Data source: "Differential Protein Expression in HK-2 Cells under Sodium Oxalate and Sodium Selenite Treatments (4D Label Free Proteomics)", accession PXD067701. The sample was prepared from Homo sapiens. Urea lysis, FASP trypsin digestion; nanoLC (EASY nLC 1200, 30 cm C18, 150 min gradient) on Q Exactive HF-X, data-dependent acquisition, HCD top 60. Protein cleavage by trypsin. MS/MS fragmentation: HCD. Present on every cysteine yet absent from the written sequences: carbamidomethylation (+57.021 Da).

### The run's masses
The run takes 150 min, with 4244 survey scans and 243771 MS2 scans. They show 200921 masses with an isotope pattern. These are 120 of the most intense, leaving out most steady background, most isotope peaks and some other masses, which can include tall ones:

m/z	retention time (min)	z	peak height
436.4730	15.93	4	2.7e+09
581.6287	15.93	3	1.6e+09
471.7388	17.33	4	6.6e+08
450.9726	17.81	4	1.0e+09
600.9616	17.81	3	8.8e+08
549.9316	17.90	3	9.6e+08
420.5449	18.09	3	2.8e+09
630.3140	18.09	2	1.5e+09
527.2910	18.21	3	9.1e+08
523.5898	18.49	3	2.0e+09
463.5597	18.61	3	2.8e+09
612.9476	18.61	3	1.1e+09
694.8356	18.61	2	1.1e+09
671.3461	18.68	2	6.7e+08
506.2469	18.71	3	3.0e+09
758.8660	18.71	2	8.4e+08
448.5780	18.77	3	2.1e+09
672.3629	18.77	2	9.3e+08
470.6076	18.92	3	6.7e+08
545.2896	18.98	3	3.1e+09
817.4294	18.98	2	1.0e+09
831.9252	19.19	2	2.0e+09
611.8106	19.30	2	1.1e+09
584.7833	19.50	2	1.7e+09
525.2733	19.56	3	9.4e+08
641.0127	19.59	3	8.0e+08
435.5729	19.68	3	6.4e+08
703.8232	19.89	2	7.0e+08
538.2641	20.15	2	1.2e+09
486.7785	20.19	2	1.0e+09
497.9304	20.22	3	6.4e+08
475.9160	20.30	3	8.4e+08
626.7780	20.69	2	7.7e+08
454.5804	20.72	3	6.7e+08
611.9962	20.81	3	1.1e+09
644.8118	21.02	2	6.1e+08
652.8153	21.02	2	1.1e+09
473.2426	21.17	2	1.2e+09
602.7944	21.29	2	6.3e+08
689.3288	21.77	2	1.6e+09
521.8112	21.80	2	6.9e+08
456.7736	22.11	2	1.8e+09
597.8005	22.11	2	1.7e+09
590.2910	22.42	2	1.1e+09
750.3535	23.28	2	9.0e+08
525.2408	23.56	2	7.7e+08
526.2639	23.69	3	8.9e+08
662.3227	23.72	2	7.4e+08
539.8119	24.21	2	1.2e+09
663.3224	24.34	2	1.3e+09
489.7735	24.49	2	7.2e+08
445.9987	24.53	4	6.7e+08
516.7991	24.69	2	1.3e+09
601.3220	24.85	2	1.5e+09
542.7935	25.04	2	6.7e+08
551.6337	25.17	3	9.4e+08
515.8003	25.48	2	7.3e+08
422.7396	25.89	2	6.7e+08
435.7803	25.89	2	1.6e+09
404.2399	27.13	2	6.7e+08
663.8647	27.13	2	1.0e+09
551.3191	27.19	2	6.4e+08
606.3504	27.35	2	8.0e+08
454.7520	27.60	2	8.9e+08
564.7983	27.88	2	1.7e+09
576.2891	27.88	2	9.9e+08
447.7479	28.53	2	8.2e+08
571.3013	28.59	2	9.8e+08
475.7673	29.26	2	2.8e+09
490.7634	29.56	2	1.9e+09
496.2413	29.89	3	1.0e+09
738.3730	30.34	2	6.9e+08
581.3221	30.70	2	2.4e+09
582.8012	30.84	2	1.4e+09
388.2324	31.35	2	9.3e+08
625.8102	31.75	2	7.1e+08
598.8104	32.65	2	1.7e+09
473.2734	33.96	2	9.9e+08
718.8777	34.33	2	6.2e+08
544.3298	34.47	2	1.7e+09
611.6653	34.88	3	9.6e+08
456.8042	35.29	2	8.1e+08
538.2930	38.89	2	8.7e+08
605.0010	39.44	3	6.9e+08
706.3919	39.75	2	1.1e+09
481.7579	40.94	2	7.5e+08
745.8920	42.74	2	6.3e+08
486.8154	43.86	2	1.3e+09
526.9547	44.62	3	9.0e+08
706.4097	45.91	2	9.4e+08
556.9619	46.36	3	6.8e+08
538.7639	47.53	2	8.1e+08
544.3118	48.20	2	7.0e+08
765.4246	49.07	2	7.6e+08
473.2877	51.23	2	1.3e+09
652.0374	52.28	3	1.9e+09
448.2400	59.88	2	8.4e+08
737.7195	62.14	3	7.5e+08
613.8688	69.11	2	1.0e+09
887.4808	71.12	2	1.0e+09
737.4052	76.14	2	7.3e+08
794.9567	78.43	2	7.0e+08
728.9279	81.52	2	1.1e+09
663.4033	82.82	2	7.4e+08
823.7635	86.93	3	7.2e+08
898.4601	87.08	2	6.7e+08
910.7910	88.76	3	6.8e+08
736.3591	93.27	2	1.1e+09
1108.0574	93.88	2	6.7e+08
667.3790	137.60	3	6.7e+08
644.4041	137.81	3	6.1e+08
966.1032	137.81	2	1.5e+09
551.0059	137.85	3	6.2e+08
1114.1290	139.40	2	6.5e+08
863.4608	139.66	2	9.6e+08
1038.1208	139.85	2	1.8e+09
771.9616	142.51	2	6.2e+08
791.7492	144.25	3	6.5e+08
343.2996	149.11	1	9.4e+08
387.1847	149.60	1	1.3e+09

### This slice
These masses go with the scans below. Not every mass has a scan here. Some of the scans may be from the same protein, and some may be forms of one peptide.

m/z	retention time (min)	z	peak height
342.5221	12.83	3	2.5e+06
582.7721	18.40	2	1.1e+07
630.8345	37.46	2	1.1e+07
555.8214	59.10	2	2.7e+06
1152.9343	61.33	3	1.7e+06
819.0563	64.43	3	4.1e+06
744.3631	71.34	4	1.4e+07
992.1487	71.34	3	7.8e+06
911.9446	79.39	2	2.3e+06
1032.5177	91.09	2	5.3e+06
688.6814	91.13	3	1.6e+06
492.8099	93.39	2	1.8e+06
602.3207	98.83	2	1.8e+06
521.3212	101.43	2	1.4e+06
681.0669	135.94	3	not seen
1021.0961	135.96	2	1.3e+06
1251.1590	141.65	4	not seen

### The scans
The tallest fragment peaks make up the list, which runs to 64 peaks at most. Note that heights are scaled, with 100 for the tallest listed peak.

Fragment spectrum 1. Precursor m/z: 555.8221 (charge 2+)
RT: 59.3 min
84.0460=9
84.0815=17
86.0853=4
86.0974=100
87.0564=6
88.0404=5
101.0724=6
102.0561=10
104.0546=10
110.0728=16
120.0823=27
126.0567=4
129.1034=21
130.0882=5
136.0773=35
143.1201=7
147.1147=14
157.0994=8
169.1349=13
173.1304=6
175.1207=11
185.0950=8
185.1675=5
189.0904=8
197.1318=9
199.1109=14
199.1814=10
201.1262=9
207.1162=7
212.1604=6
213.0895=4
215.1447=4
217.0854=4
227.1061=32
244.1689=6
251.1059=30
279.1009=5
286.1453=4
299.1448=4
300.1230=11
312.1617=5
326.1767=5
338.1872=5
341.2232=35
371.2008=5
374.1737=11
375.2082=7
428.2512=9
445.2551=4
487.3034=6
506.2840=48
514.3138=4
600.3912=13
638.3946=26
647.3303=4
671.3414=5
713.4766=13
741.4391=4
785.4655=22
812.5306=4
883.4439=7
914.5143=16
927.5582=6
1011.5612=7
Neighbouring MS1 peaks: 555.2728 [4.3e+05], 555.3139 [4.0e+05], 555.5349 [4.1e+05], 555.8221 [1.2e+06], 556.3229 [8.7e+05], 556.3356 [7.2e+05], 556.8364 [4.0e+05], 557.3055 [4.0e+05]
Leading candidate: VPEFPLSPPK
ID confidence: 0.99
Protein: Stathmin (STMN1, P16949)
Fragment annotation:
E-H2O immonium: 84.0460
K-NH3 immonium: 84.0815
L/I immonium: 86.0974
E immonium: 102.0561
F immonium: 120.0823
y1-H2O: 129.1034
y1-NH3: 130.0882
y1: 147.1147
internal SP-CO: 157.0994
a2: 169.1349
internal LS-CO: 173.1304
internal SP: 185.0950
b2: 197.1318
internal PE-CO: 199.1109
internal LS: 201.1262
internal PE: 227.1061
y2: 244.1689
b3: 326.1767
y3: 341.2232
internal PEF: 374.1737
y4: 428.2512
y9²⁺: 506.2840
y6: 638.3946
y7: 785.4655
y8: 914.5143
y9: 1011.5612

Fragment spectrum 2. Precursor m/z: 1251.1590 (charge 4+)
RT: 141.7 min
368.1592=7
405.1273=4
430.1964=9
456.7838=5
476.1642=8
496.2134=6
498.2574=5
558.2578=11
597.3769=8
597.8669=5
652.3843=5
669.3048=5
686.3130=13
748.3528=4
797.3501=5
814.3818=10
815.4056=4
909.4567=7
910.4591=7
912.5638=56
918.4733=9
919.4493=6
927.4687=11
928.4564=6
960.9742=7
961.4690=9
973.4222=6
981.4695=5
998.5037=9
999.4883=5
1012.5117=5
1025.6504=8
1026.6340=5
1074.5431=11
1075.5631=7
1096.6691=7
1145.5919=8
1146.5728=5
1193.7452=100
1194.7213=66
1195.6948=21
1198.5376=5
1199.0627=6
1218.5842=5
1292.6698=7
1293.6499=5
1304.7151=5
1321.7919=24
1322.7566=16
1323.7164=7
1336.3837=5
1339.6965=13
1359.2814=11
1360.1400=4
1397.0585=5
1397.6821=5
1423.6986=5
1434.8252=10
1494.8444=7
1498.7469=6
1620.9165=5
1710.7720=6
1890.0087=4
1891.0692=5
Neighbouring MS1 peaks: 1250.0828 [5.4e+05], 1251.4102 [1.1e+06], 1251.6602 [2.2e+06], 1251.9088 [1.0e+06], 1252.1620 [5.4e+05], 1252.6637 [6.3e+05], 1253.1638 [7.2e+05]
Leading candidate: no confident match

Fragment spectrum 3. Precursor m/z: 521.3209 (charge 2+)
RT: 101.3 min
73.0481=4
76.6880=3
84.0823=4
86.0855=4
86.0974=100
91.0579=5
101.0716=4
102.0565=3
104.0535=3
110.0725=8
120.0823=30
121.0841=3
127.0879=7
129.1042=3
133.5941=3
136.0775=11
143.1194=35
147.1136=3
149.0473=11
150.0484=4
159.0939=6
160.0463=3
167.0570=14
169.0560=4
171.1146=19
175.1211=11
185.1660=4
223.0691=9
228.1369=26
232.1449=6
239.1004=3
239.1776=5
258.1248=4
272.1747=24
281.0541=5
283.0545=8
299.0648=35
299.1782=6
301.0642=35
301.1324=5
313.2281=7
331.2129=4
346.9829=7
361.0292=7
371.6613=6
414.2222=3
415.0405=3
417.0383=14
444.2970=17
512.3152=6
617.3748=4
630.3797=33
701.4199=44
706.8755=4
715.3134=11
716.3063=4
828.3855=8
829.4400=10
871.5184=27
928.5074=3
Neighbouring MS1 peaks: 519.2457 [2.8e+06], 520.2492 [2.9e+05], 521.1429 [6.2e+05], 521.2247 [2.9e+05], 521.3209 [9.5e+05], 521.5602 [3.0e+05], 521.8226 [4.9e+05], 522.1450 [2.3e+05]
Leading candidate: GLGLAWIVGR
ID confidence: 0.99
Protein: Glutathione S-transferase 3, mitochondrial (MGST3, O14880)
Fragment annotation:
L/I immonium: 86.0974
a2: 143.1194
W immonium: 159.0939
b2: 171.1146
y1: 175.1211
b3: 228.1369
y2: 232.1449
internal AW: 258.1248
y3: 331.2129
y4: 444.2970
p-H2O²⁺: 512.3152
y5: 630.3797
y6: 701.4199
y8: 871.5184

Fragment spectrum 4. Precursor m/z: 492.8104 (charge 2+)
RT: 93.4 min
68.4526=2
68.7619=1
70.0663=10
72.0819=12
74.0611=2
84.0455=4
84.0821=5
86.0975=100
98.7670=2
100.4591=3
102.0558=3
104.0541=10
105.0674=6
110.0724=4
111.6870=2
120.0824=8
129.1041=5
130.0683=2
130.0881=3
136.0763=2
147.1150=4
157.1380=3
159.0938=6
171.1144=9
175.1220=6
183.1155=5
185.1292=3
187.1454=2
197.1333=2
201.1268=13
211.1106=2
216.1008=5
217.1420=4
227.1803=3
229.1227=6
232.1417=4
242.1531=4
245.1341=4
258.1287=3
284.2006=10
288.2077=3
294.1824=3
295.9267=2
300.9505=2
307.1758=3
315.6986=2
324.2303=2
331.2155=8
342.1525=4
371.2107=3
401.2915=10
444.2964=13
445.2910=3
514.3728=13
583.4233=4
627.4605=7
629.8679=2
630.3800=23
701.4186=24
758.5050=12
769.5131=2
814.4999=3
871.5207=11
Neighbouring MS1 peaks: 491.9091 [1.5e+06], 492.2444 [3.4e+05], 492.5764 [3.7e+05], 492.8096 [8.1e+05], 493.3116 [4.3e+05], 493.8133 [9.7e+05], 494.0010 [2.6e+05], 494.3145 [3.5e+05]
Compared with scan 3, this peptide measures about 57.02 Da lighter. Shared peaks include scan 3's y1, y2, y3, y4, y5, y6 and y8. Moved by the same mass: that scan's b3 to 171.1144 (b2 here).
Leading candidate: LGLAWIVGR
ID confidence: 0.99
Protein: Glutathione S-transferase 3, mitochondrial (MGST3, O14880)
Fragment annotation:
V immonium: 72.0819
L/I immonium: 86.0975
W immonium: 159.0938
b2: 171.1144
y1: 175.1220
internal LA: 185.1292
y2: 232.1417
internal GLA: 242.1531
b3: 284.2006
y5-NH3²⁺: 307.1758
y5²⁺: 315.6986
y3: 331.2155
internal LAW: 371.2107
y4: 444.2964
y5: 630.3800
y6: 701.4186
y7: 814.4999
y8: 871.5207

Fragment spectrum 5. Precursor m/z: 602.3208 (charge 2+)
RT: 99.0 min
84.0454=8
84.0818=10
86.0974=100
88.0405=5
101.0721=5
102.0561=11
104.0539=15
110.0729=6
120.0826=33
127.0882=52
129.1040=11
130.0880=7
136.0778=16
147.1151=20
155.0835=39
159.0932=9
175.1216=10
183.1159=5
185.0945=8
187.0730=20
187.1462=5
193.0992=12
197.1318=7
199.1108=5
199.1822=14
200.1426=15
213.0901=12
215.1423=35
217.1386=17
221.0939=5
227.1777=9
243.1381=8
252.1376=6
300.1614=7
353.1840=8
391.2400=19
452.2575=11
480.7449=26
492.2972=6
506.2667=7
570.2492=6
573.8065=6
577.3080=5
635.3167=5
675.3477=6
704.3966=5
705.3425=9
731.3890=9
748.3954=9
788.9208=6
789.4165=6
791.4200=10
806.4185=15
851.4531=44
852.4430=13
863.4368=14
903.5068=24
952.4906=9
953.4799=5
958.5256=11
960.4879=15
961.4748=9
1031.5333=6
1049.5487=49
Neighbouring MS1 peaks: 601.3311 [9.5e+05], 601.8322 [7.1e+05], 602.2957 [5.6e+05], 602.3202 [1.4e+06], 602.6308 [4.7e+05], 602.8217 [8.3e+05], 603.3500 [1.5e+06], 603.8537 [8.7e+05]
Leading candidate: GPPTPFDFLGR
ID confidence: 0.99
Protein: RelA-associated inhibitor (PPP1R13L, Q8WUF5)
Fragment annotation:
L/I immonium: 86.0974
D immonium: 88.0405
F immonium: 120.0826
a2: 127.0882
b2: 155.0835
y1: 175.1216
b3: 252.1376
b4: 353.1840
y4: 492.2972
y10²⁺: 573.8065
y7: 851.4531
y8: 952.4906
y9-H2O: 1031.5333
y9: 1049.5487

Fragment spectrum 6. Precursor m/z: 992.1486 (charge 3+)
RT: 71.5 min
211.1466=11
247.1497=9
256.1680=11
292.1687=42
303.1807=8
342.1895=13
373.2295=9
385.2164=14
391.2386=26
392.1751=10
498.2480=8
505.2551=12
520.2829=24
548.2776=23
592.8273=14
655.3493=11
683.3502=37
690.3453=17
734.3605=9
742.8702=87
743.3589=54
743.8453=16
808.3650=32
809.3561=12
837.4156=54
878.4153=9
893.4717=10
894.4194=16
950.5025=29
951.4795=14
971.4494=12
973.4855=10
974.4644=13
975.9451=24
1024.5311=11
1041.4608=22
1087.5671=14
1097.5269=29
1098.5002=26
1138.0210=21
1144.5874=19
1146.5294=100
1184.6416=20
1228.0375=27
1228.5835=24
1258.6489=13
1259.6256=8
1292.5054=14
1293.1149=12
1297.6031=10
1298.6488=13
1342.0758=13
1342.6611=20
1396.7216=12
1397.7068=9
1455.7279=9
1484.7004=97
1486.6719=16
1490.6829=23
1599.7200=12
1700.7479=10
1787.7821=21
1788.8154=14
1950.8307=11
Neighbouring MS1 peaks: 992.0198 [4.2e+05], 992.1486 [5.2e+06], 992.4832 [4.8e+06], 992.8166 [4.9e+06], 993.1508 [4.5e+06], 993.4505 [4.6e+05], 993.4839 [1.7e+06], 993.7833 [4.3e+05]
Leading candidate: YKVEYPIMYSTDPENGHIFNCIQR
ID confidence: 0.99
Protein: Glutathione S-transferase 3, mitochondrial (MGST3, O14880)
Fragment annotation:
internal PI: 211.1466
b2: 292.1687
y2: 303.1807
internal PIM: 342.1895
b3-H2O: 373.2295
b3: 391.2386
internal YPIM: 505.2551
b4: 520.2829
a5: 655.3493
b5: 683.3502
y5: 690.3453
y12-NH3²⁺: 734.3605
y12²⁺: 742.8702
y6: 837.4156
b7: 893.4717
y15²⁺: 894.4194
y7: 950.5025
y16²⁺: 975.9451
b8: 1024.5311
y17²⁺: 1041.4608
y8: 1087.5671
y19-NH3²⁺: 1138.0210
y9: 1144.5874
y19²⁺: 1146.5294
y10: 1258.6489
y12: 1484.7004
b12: 1490.6829
y13: 1599.7200
y14: 1700.7479
y15: 1787.7821

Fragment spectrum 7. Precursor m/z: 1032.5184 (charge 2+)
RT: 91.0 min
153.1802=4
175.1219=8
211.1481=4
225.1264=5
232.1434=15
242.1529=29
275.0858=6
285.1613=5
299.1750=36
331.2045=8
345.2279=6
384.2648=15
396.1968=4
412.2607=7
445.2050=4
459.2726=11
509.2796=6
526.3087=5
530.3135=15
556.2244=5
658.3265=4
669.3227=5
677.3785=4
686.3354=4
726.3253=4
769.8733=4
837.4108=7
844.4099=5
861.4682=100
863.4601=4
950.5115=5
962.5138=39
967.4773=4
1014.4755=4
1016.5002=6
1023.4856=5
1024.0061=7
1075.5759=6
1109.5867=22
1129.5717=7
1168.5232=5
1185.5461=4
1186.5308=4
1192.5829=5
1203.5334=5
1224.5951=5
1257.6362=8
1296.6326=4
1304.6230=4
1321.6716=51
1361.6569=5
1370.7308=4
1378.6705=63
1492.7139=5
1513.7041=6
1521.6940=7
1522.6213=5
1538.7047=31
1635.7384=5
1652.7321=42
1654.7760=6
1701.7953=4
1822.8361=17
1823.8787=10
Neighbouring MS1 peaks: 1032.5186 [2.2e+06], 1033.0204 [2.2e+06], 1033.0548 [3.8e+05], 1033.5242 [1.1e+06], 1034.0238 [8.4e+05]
Leading candidate: LQGINCGPDFTPSFANLGR
ID confidence: 0.99
Protein: Eukaryotic translation initiation factor 4 gamma 1 (EIF4G1, Q04637)
Fragment annotation:
y1: 175.1219
b2-NH3: 225.1264
y2: 232.1434
b2: 242.1529
internal NC: 275.0858
internal GIN: 285.1613
b3: 299.1750
y3: 345.2279
a4: 384.2648
b4: 412.2607
y4: 459.2726
b5-NH3: 509.2796
b5: 526.3087
y5: 530.3135
y6: 677.3785
b6: 686.3354
b7-NH3: 726.3253
y14²⁺: 769.8733
y8: 861.4682
y9: 962.5138
p-NH3²⁺: 1024.0061
y10: 1109.5867
b11-H2O: 1185.5461
b11-NH3: 1186.5308
y11: 1224.5951
y12-NH3: 1304.6230
y12: 1321.6716
y13-NH3: 1361.6569
y13: 1378.6705
y14-NH3: 1521.6940
y14: 1538.7047
y15-NH3: 1635.7384
b16-H2O: 1701.7953

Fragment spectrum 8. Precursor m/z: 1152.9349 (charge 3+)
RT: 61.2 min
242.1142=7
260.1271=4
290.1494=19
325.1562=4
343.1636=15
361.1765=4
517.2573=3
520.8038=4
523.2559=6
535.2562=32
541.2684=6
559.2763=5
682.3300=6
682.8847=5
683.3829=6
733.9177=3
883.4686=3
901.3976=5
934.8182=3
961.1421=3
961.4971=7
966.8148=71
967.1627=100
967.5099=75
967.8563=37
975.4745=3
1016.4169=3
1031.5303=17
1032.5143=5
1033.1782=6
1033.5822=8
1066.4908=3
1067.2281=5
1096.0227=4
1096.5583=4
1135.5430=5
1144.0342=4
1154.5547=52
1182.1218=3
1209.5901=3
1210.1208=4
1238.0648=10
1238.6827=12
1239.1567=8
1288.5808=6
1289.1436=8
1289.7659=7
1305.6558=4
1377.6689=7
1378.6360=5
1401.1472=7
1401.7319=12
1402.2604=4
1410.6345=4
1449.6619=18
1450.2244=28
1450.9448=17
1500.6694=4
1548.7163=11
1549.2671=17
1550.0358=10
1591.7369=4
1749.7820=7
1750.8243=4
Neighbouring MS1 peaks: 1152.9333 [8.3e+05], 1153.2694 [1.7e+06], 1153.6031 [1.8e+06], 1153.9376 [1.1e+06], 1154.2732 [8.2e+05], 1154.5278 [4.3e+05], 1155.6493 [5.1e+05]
Leading candidate: TASTPTPPQTGGGLEPQANGETPQVAVIVRPDDR
ID confidence: 0.60
Protein: Eukaryotic translation initiation factor 4 gamma 1 (EIF4G1, Q04637), if the peptide is right
Fragment annotation:
b3-H2O: 242.1142
b3: 260.1271
y2: 290.1494
b4-H2O: 343.1636
b4: 361.1765
y9²⁺: 520.8038
b6-H2O: 541.2684
b6: 559.2763
y12²⁺: 682.8847
y12²⁺+i: 683.3829
y16²⁺: 883.4686
y19²⁺: 1031.5303
b12: 1096.5583
b13-H2O: 1135.5430
b15-H2O: 1377.6689
b15-NH3: 1378.6360

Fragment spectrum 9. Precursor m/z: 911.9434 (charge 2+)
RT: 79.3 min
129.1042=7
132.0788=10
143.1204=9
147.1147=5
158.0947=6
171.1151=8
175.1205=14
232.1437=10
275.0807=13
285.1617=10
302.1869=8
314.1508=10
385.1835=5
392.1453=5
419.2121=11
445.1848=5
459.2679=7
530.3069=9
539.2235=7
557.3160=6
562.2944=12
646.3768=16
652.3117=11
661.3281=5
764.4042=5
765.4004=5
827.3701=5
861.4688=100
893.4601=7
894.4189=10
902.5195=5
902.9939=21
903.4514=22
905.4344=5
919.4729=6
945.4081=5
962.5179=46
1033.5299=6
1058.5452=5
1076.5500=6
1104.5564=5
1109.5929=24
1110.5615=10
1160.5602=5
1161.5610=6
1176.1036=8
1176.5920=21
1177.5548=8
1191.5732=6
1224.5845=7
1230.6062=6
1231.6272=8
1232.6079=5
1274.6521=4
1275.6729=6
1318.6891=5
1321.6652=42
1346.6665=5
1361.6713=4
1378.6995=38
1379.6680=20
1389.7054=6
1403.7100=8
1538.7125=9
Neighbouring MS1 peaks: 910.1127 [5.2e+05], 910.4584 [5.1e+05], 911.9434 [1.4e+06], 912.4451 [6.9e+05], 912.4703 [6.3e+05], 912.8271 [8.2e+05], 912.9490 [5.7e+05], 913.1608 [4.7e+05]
Compared with scan 7, the neutral mass is about 241.15 Da lighter. Shared peaks include scan 7's y5, y8, y9, y10, y11, y12, y13 and y14. Shifted by that mass: scan 7's b4 to 171.1151 (b2 here), b5 to 285.1617 (b3 here), b6 to 445.1848 (b4 here).
Leading candidate: GINCGPDFTPSFANLGR
ID confidence: 0.99
Protein: Eukaryotic translation initiation factor 4 gamma 1 (EIF4G1, Q04637)
Fragment annotation:
a2: 143.1204
y1-NH3: 158.0947
b2: 171.1151
y1: 175.1205
y2: 232.1437
internal NC: 275.0807
b3: 285.1617
b4: 445.1848
y4: 459.2679
y5: 530.3069
y12²⁺: 661.3281
y7: 764.4042
y8: 861.4688
y9: 962.5179
y10: 1109.5929
y11: 1224.5845
y12: 1321.6652
y13-NH3: 1361.6713
y13: 1378.6995
y14: 1538.7125

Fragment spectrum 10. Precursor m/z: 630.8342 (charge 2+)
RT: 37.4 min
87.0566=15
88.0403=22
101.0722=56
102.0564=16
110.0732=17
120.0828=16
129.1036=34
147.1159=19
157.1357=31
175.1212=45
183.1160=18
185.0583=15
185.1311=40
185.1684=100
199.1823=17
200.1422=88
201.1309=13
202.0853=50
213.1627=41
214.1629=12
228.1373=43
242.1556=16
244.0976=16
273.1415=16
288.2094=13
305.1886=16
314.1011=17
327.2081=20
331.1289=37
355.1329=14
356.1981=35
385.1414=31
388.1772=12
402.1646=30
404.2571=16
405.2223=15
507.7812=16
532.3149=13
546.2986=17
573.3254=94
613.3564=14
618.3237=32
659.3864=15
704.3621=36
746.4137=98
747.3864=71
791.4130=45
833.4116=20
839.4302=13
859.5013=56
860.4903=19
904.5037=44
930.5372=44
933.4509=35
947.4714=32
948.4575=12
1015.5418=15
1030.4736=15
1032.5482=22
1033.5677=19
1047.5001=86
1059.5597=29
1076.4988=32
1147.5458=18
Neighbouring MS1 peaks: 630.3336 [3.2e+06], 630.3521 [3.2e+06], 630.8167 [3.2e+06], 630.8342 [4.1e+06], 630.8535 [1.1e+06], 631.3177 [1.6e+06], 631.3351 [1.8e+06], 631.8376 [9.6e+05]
Leading candidate: unknown

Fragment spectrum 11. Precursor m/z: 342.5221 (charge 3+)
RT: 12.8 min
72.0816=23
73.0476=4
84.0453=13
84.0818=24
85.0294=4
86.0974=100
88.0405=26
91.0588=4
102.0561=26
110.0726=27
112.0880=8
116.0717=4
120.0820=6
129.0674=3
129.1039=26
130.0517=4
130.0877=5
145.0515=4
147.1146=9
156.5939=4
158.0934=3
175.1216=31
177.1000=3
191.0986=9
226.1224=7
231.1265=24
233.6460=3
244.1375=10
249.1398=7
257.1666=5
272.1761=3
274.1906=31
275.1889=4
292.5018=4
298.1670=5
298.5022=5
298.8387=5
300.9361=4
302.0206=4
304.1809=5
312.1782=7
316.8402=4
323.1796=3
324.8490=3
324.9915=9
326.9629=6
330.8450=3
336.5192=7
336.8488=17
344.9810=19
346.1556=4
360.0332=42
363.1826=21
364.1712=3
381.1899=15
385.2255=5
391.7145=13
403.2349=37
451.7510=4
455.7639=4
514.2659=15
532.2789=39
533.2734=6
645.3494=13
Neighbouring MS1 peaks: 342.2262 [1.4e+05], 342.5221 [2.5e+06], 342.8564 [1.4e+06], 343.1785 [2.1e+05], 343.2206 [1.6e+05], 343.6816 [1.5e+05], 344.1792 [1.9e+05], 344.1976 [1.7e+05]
Leading candidate: DKHIEEVR
ID confidence: 0.99
Protein: Stathmin (STMN1, P16949)
Fragment annotation:
V immonium: 72.0816
E-H2O immonium: 84.0453
K-NH3 immonium: 84.0818
L/I immonium: 86.0974
a1: 88.0405
E immonium: 102.0561
H immonium: 110.0726
R-NH3 immonium: 112.0880
y1-NH3: 158.0934
y1: 175.1216
b3²⁺: 191.0986
b2-H2O: 226.1224
y2-NH3: 257.1666
y2: 274.1906
y5²⁺: 323.1796
p-H2O³⁺: 336.5192
p-NH3³⁺: 336.8488
b3-H2O: 363.1826
b3-NH3: 364.1712
b3: 381.1899
y3-H2O: 385.2255
y6²⁺: 391.7145
y3: 403.2349
y7²⁺: 455.7639
y4-H2O: 514.2659
y4: 532.2789
y5: 645.3494

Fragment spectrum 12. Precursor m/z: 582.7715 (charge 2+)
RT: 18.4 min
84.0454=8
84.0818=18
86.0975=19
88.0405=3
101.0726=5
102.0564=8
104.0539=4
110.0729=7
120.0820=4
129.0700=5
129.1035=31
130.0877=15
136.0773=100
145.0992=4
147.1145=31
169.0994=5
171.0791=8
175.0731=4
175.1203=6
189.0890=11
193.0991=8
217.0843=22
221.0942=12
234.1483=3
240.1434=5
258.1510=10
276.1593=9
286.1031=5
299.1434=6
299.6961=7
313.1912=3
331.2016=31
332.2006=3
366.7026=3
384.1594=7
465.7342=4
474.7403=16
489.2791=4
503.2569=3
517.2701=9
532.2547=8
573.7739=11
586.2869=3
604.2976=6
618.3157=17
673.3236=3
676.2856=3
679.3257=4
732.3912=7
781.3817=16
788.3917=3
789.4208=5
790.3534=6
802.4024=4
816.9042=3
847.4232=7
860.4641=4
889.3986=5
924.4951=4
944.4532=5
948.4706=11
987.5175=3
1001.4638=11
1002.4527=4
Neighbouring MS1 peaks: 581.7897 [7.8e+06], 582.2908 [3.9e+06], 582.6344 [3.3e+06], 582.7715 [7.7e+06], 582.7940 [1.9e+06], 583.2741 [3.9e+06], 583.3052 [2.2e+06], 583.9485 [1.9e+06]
Leading candidate: YGYYTGEPSK
ID confidence: 0.99
Protein: Glutathione S-transferase 3, mitochondrial (MGST3, O14880)
Fragment annotation:
E-H2O immonium: 84.0454
K-NH3 immonium: 84.0818
E immonium: 102.0564
y1-H2O: 129.1035
y1-NH3: 130.0877
Y immonium: 136.0773
y1: 147.1145
a2: 193.0991
b2: 221.0942
y2: 234.1483
y3-H2O: 313.1912
y3: 331.2016
b3: 384.1594
y5: 517.2701
y6: 618.3157
y7: 781.3817
y8: 944.4532
y9: 1001.4638

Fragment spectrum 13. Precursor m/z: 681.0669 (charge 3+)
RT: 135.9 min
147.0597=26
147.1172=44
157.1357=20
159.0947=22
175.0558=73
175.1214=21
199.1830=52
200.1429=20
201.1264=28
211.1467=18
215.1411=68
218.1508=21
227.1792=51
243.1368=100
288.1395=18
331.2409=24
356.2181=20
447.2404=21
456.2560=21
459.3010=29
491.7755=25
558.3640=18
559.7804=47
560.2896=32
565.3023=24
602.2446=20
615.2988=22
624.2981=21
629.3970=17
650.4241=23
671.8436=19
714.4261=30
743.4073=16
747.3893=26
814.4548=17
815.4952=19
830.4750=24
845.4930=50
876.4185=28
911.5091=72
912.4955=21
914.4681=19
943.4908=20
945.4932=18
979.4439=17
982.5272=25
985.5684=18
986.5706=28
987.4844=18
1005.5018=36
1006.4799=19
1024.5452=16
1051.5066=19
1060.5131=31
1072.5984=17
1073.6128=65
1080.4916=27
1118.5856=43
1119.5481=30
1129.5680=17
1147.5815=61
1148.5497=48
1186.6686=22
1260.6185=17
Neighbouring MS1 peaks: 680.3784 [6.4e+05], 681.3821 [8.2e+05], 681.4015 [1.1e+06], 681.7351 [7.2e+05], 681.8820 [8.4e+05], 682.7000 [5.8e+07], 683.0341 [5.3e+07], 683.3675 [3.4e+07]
Leading candidate: LLVALGTLISDDSNAVQLAK
ID confidence: 0.99
Protein: Phospholipase A-2-activating protein (PLAA, Q9Y263)
Fragment annotation:
a2: 199.1830
y2-NH3: 201.1264
y2: 218.1508
b2: 227.1792
y4: 459.3010
y5: 558.3640
y6: 629.3970
b7-H2O: 650.4241
y8: 830.4750
y9: 945.4932
y10: 1060.5131
y11-H2O: 1129.5680
y11: 1147.5815
y12: 1260.6185

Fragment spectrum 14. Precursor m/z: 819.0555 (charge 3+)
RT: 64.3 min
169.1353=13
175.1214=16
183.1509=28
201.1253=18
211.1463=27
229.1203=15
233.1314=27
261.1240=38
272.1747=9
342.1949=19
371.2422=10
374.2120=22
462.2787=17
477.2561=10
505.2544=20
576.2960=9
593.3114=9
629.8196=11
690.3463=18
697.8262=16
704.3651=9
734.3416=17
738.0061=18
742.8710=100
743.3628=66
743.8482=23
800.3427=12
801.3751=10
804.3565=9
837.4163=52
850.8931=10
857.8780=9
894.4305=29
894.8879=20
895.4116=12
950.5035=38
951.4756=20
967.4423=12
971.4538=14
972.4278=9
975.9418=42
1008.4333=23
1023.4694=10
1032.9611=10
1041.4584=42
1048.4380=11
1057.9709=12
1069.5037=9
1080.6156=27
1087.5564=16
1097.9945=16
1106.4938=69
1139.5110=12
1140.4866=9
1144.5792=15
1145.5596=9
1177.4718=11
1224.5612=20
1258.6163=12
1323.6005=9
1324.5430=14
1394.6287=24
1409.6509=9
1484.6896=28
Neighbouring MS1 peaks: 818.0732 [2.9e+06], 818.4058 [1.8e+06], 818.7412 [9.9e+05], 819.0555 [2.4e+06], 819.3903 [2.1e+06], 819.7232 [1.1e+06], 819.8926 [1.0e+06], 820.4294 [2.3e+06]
Compared with scan 6, this peptide measures about 519.28 Da lighter. Recurring here: scan 6's y7, y8, y9, y12, y12²⁺, y15²⁺, y16²⁺ and y17²⁺. Shifted by that mass: scan 6's b8 to 505.2544 (b4 here).
Leading candidate: YPIMYSTDPENGHIFNCIQR
ID confidence: 0.99
Protein: Glutathione S-transferase 3, mitochondrial (MGST3, O14880)
Fragment annotation:
y1: 175.1214
internal PI-CO: 183.1509
internal PI: 211.1463
a2: 233.1314
b2: 261.1240
b3: 374.2120
a4: 477.2561
b4: 505.2544
y4: 576.2960
y10²⁺: 629.8196
y5: 690.3463
y12-NH3²⁺: 734.3416
y12²⁺: 742.8710
y6: 837.4163
y14²⁺: 850.8931
y15²⁺: 894.4305
y7: 950.5035
y16-NH3²⁺: 967.4423
y16²⁺: 975.9418
y17-NH3²⁺: 1032.9611
y17²⁺: 1041.4584
y8: 1087.5564
y18²⁺: 1097.9945
y9: 1144.5792
y10: 1258.6163
y12: 1484.6896

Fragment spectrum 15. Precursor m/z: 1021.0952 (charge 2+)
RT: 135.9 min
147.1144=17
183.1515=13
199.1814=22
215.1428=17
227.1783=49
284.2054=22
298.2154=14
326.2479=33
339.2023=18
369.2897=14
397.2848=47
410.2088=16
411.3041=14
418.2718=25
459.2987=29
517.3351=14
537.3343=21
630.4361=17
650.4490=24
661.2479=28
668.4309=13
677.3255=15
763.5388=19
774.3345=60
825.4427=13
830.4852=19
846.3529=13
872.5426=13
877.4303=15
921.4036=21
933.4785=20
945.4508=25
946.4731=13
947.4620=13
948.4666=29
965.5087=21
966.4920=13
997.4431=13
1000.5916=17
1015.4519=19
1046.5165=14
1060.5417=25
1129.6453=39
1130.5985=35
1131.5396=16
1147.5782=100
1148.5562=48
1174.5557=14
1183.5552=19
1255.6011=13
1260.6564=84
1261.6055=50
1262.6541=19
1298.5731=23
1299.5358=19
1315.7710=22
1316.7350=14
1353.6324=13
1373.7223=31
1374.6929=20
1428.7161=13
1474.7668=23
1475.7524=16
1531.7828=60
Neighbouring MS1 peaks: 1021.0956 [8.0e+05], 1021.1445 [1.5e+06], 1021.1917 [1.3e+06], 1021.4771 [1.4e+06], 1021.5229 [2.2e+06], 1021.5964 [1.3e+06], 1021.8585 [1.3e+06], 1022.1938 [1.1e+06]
The same neutral mass as scan 13, at another charge and at about the same time. Shared peaks include that scan's b2, y4, y8 and y11.
Leading candidate: LLVALGTLISDDSNAVQLAK
ID confidence: 0.99
Protein: Phospholipase A-2-activating protein (PLAA, Q9Y263)
Fragment annotation:
y1: 147.1144
a2: 199.1814
b2: 227.1783
b3: 326.2479
a4: 369.2897
b4: 397.2848
y4: 459.2987
b7: 668.4309
y8: 830.4852
y10: 1060.5417
y11: 1147.5782
y12: 1260.6564
y13: 1373.7223
y14: 1474.7668

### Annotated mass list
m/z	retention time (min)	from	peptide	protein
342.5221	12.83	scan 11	DKHIEEVR	STMN1
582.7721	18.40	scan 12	YGYYTGEPSK	MGST3
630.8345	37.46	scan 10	unlabelled	-
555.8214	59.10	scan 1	VPEFPLSPPK	STMN1
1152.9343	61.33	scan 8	TASTPTPPQTGGGLEPQANGETPQVAVIVRPDDR (uncertain)	EIF4G1, if the peptide is right
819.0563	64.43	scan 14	YPIMYSTDPENGHIFNCIQR	MGST3
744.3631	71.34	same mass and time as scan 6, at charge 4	YKVEYPIMYSTDPENGHIFNCIQR	MGST3
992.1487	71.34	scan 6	YKVEYPIMYSTDPENGHIFNCIQR	MGST3
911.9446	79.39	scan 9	GINCGPDFTPSFANLGR	EIF4G1
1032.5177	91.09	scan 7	LQGINCGPDFTPSFANLGR	EIF4G1
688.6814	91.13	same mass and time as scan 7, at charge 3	LQGINCGPDFTPSFANLGR	EIF4G1
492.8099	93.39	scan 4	LGLAWIVGR	MGST3
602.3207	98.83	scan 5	GPPTPFDFLGR	PPP1R13L
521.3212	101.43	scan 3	GLGLAWIVGR	MGST3
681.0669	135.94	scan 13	LLVALGTLISDDSNAVQLAK	PLAA
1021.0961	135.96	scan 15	LLVALGTLISDDSNAVQLAK	PLAA
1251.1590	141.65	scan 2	unlabelled	-

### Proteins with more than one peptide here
- Scans 1 and 11: 2 peptides of Stathmin (STMN1, P16949). These scans cover residues 32-41 and 127-134 of its 149 residues.
- Scans 3, 4, 6, 12 and 14: 5 peptides of Glutathione S-transferase 3, mitochondrial (MGST3, O14880). These scans cover residues 36-59, 88-97 and 102-111 of its 152 residues.
- Scans 7 and 9: 2 peptides of Eukaryotic translation initiation factor 4 gamma 1 (EIF4G1, Q04637). These scans cover residues 657-675 of its 1599 residues. Scan 8 may belong here too.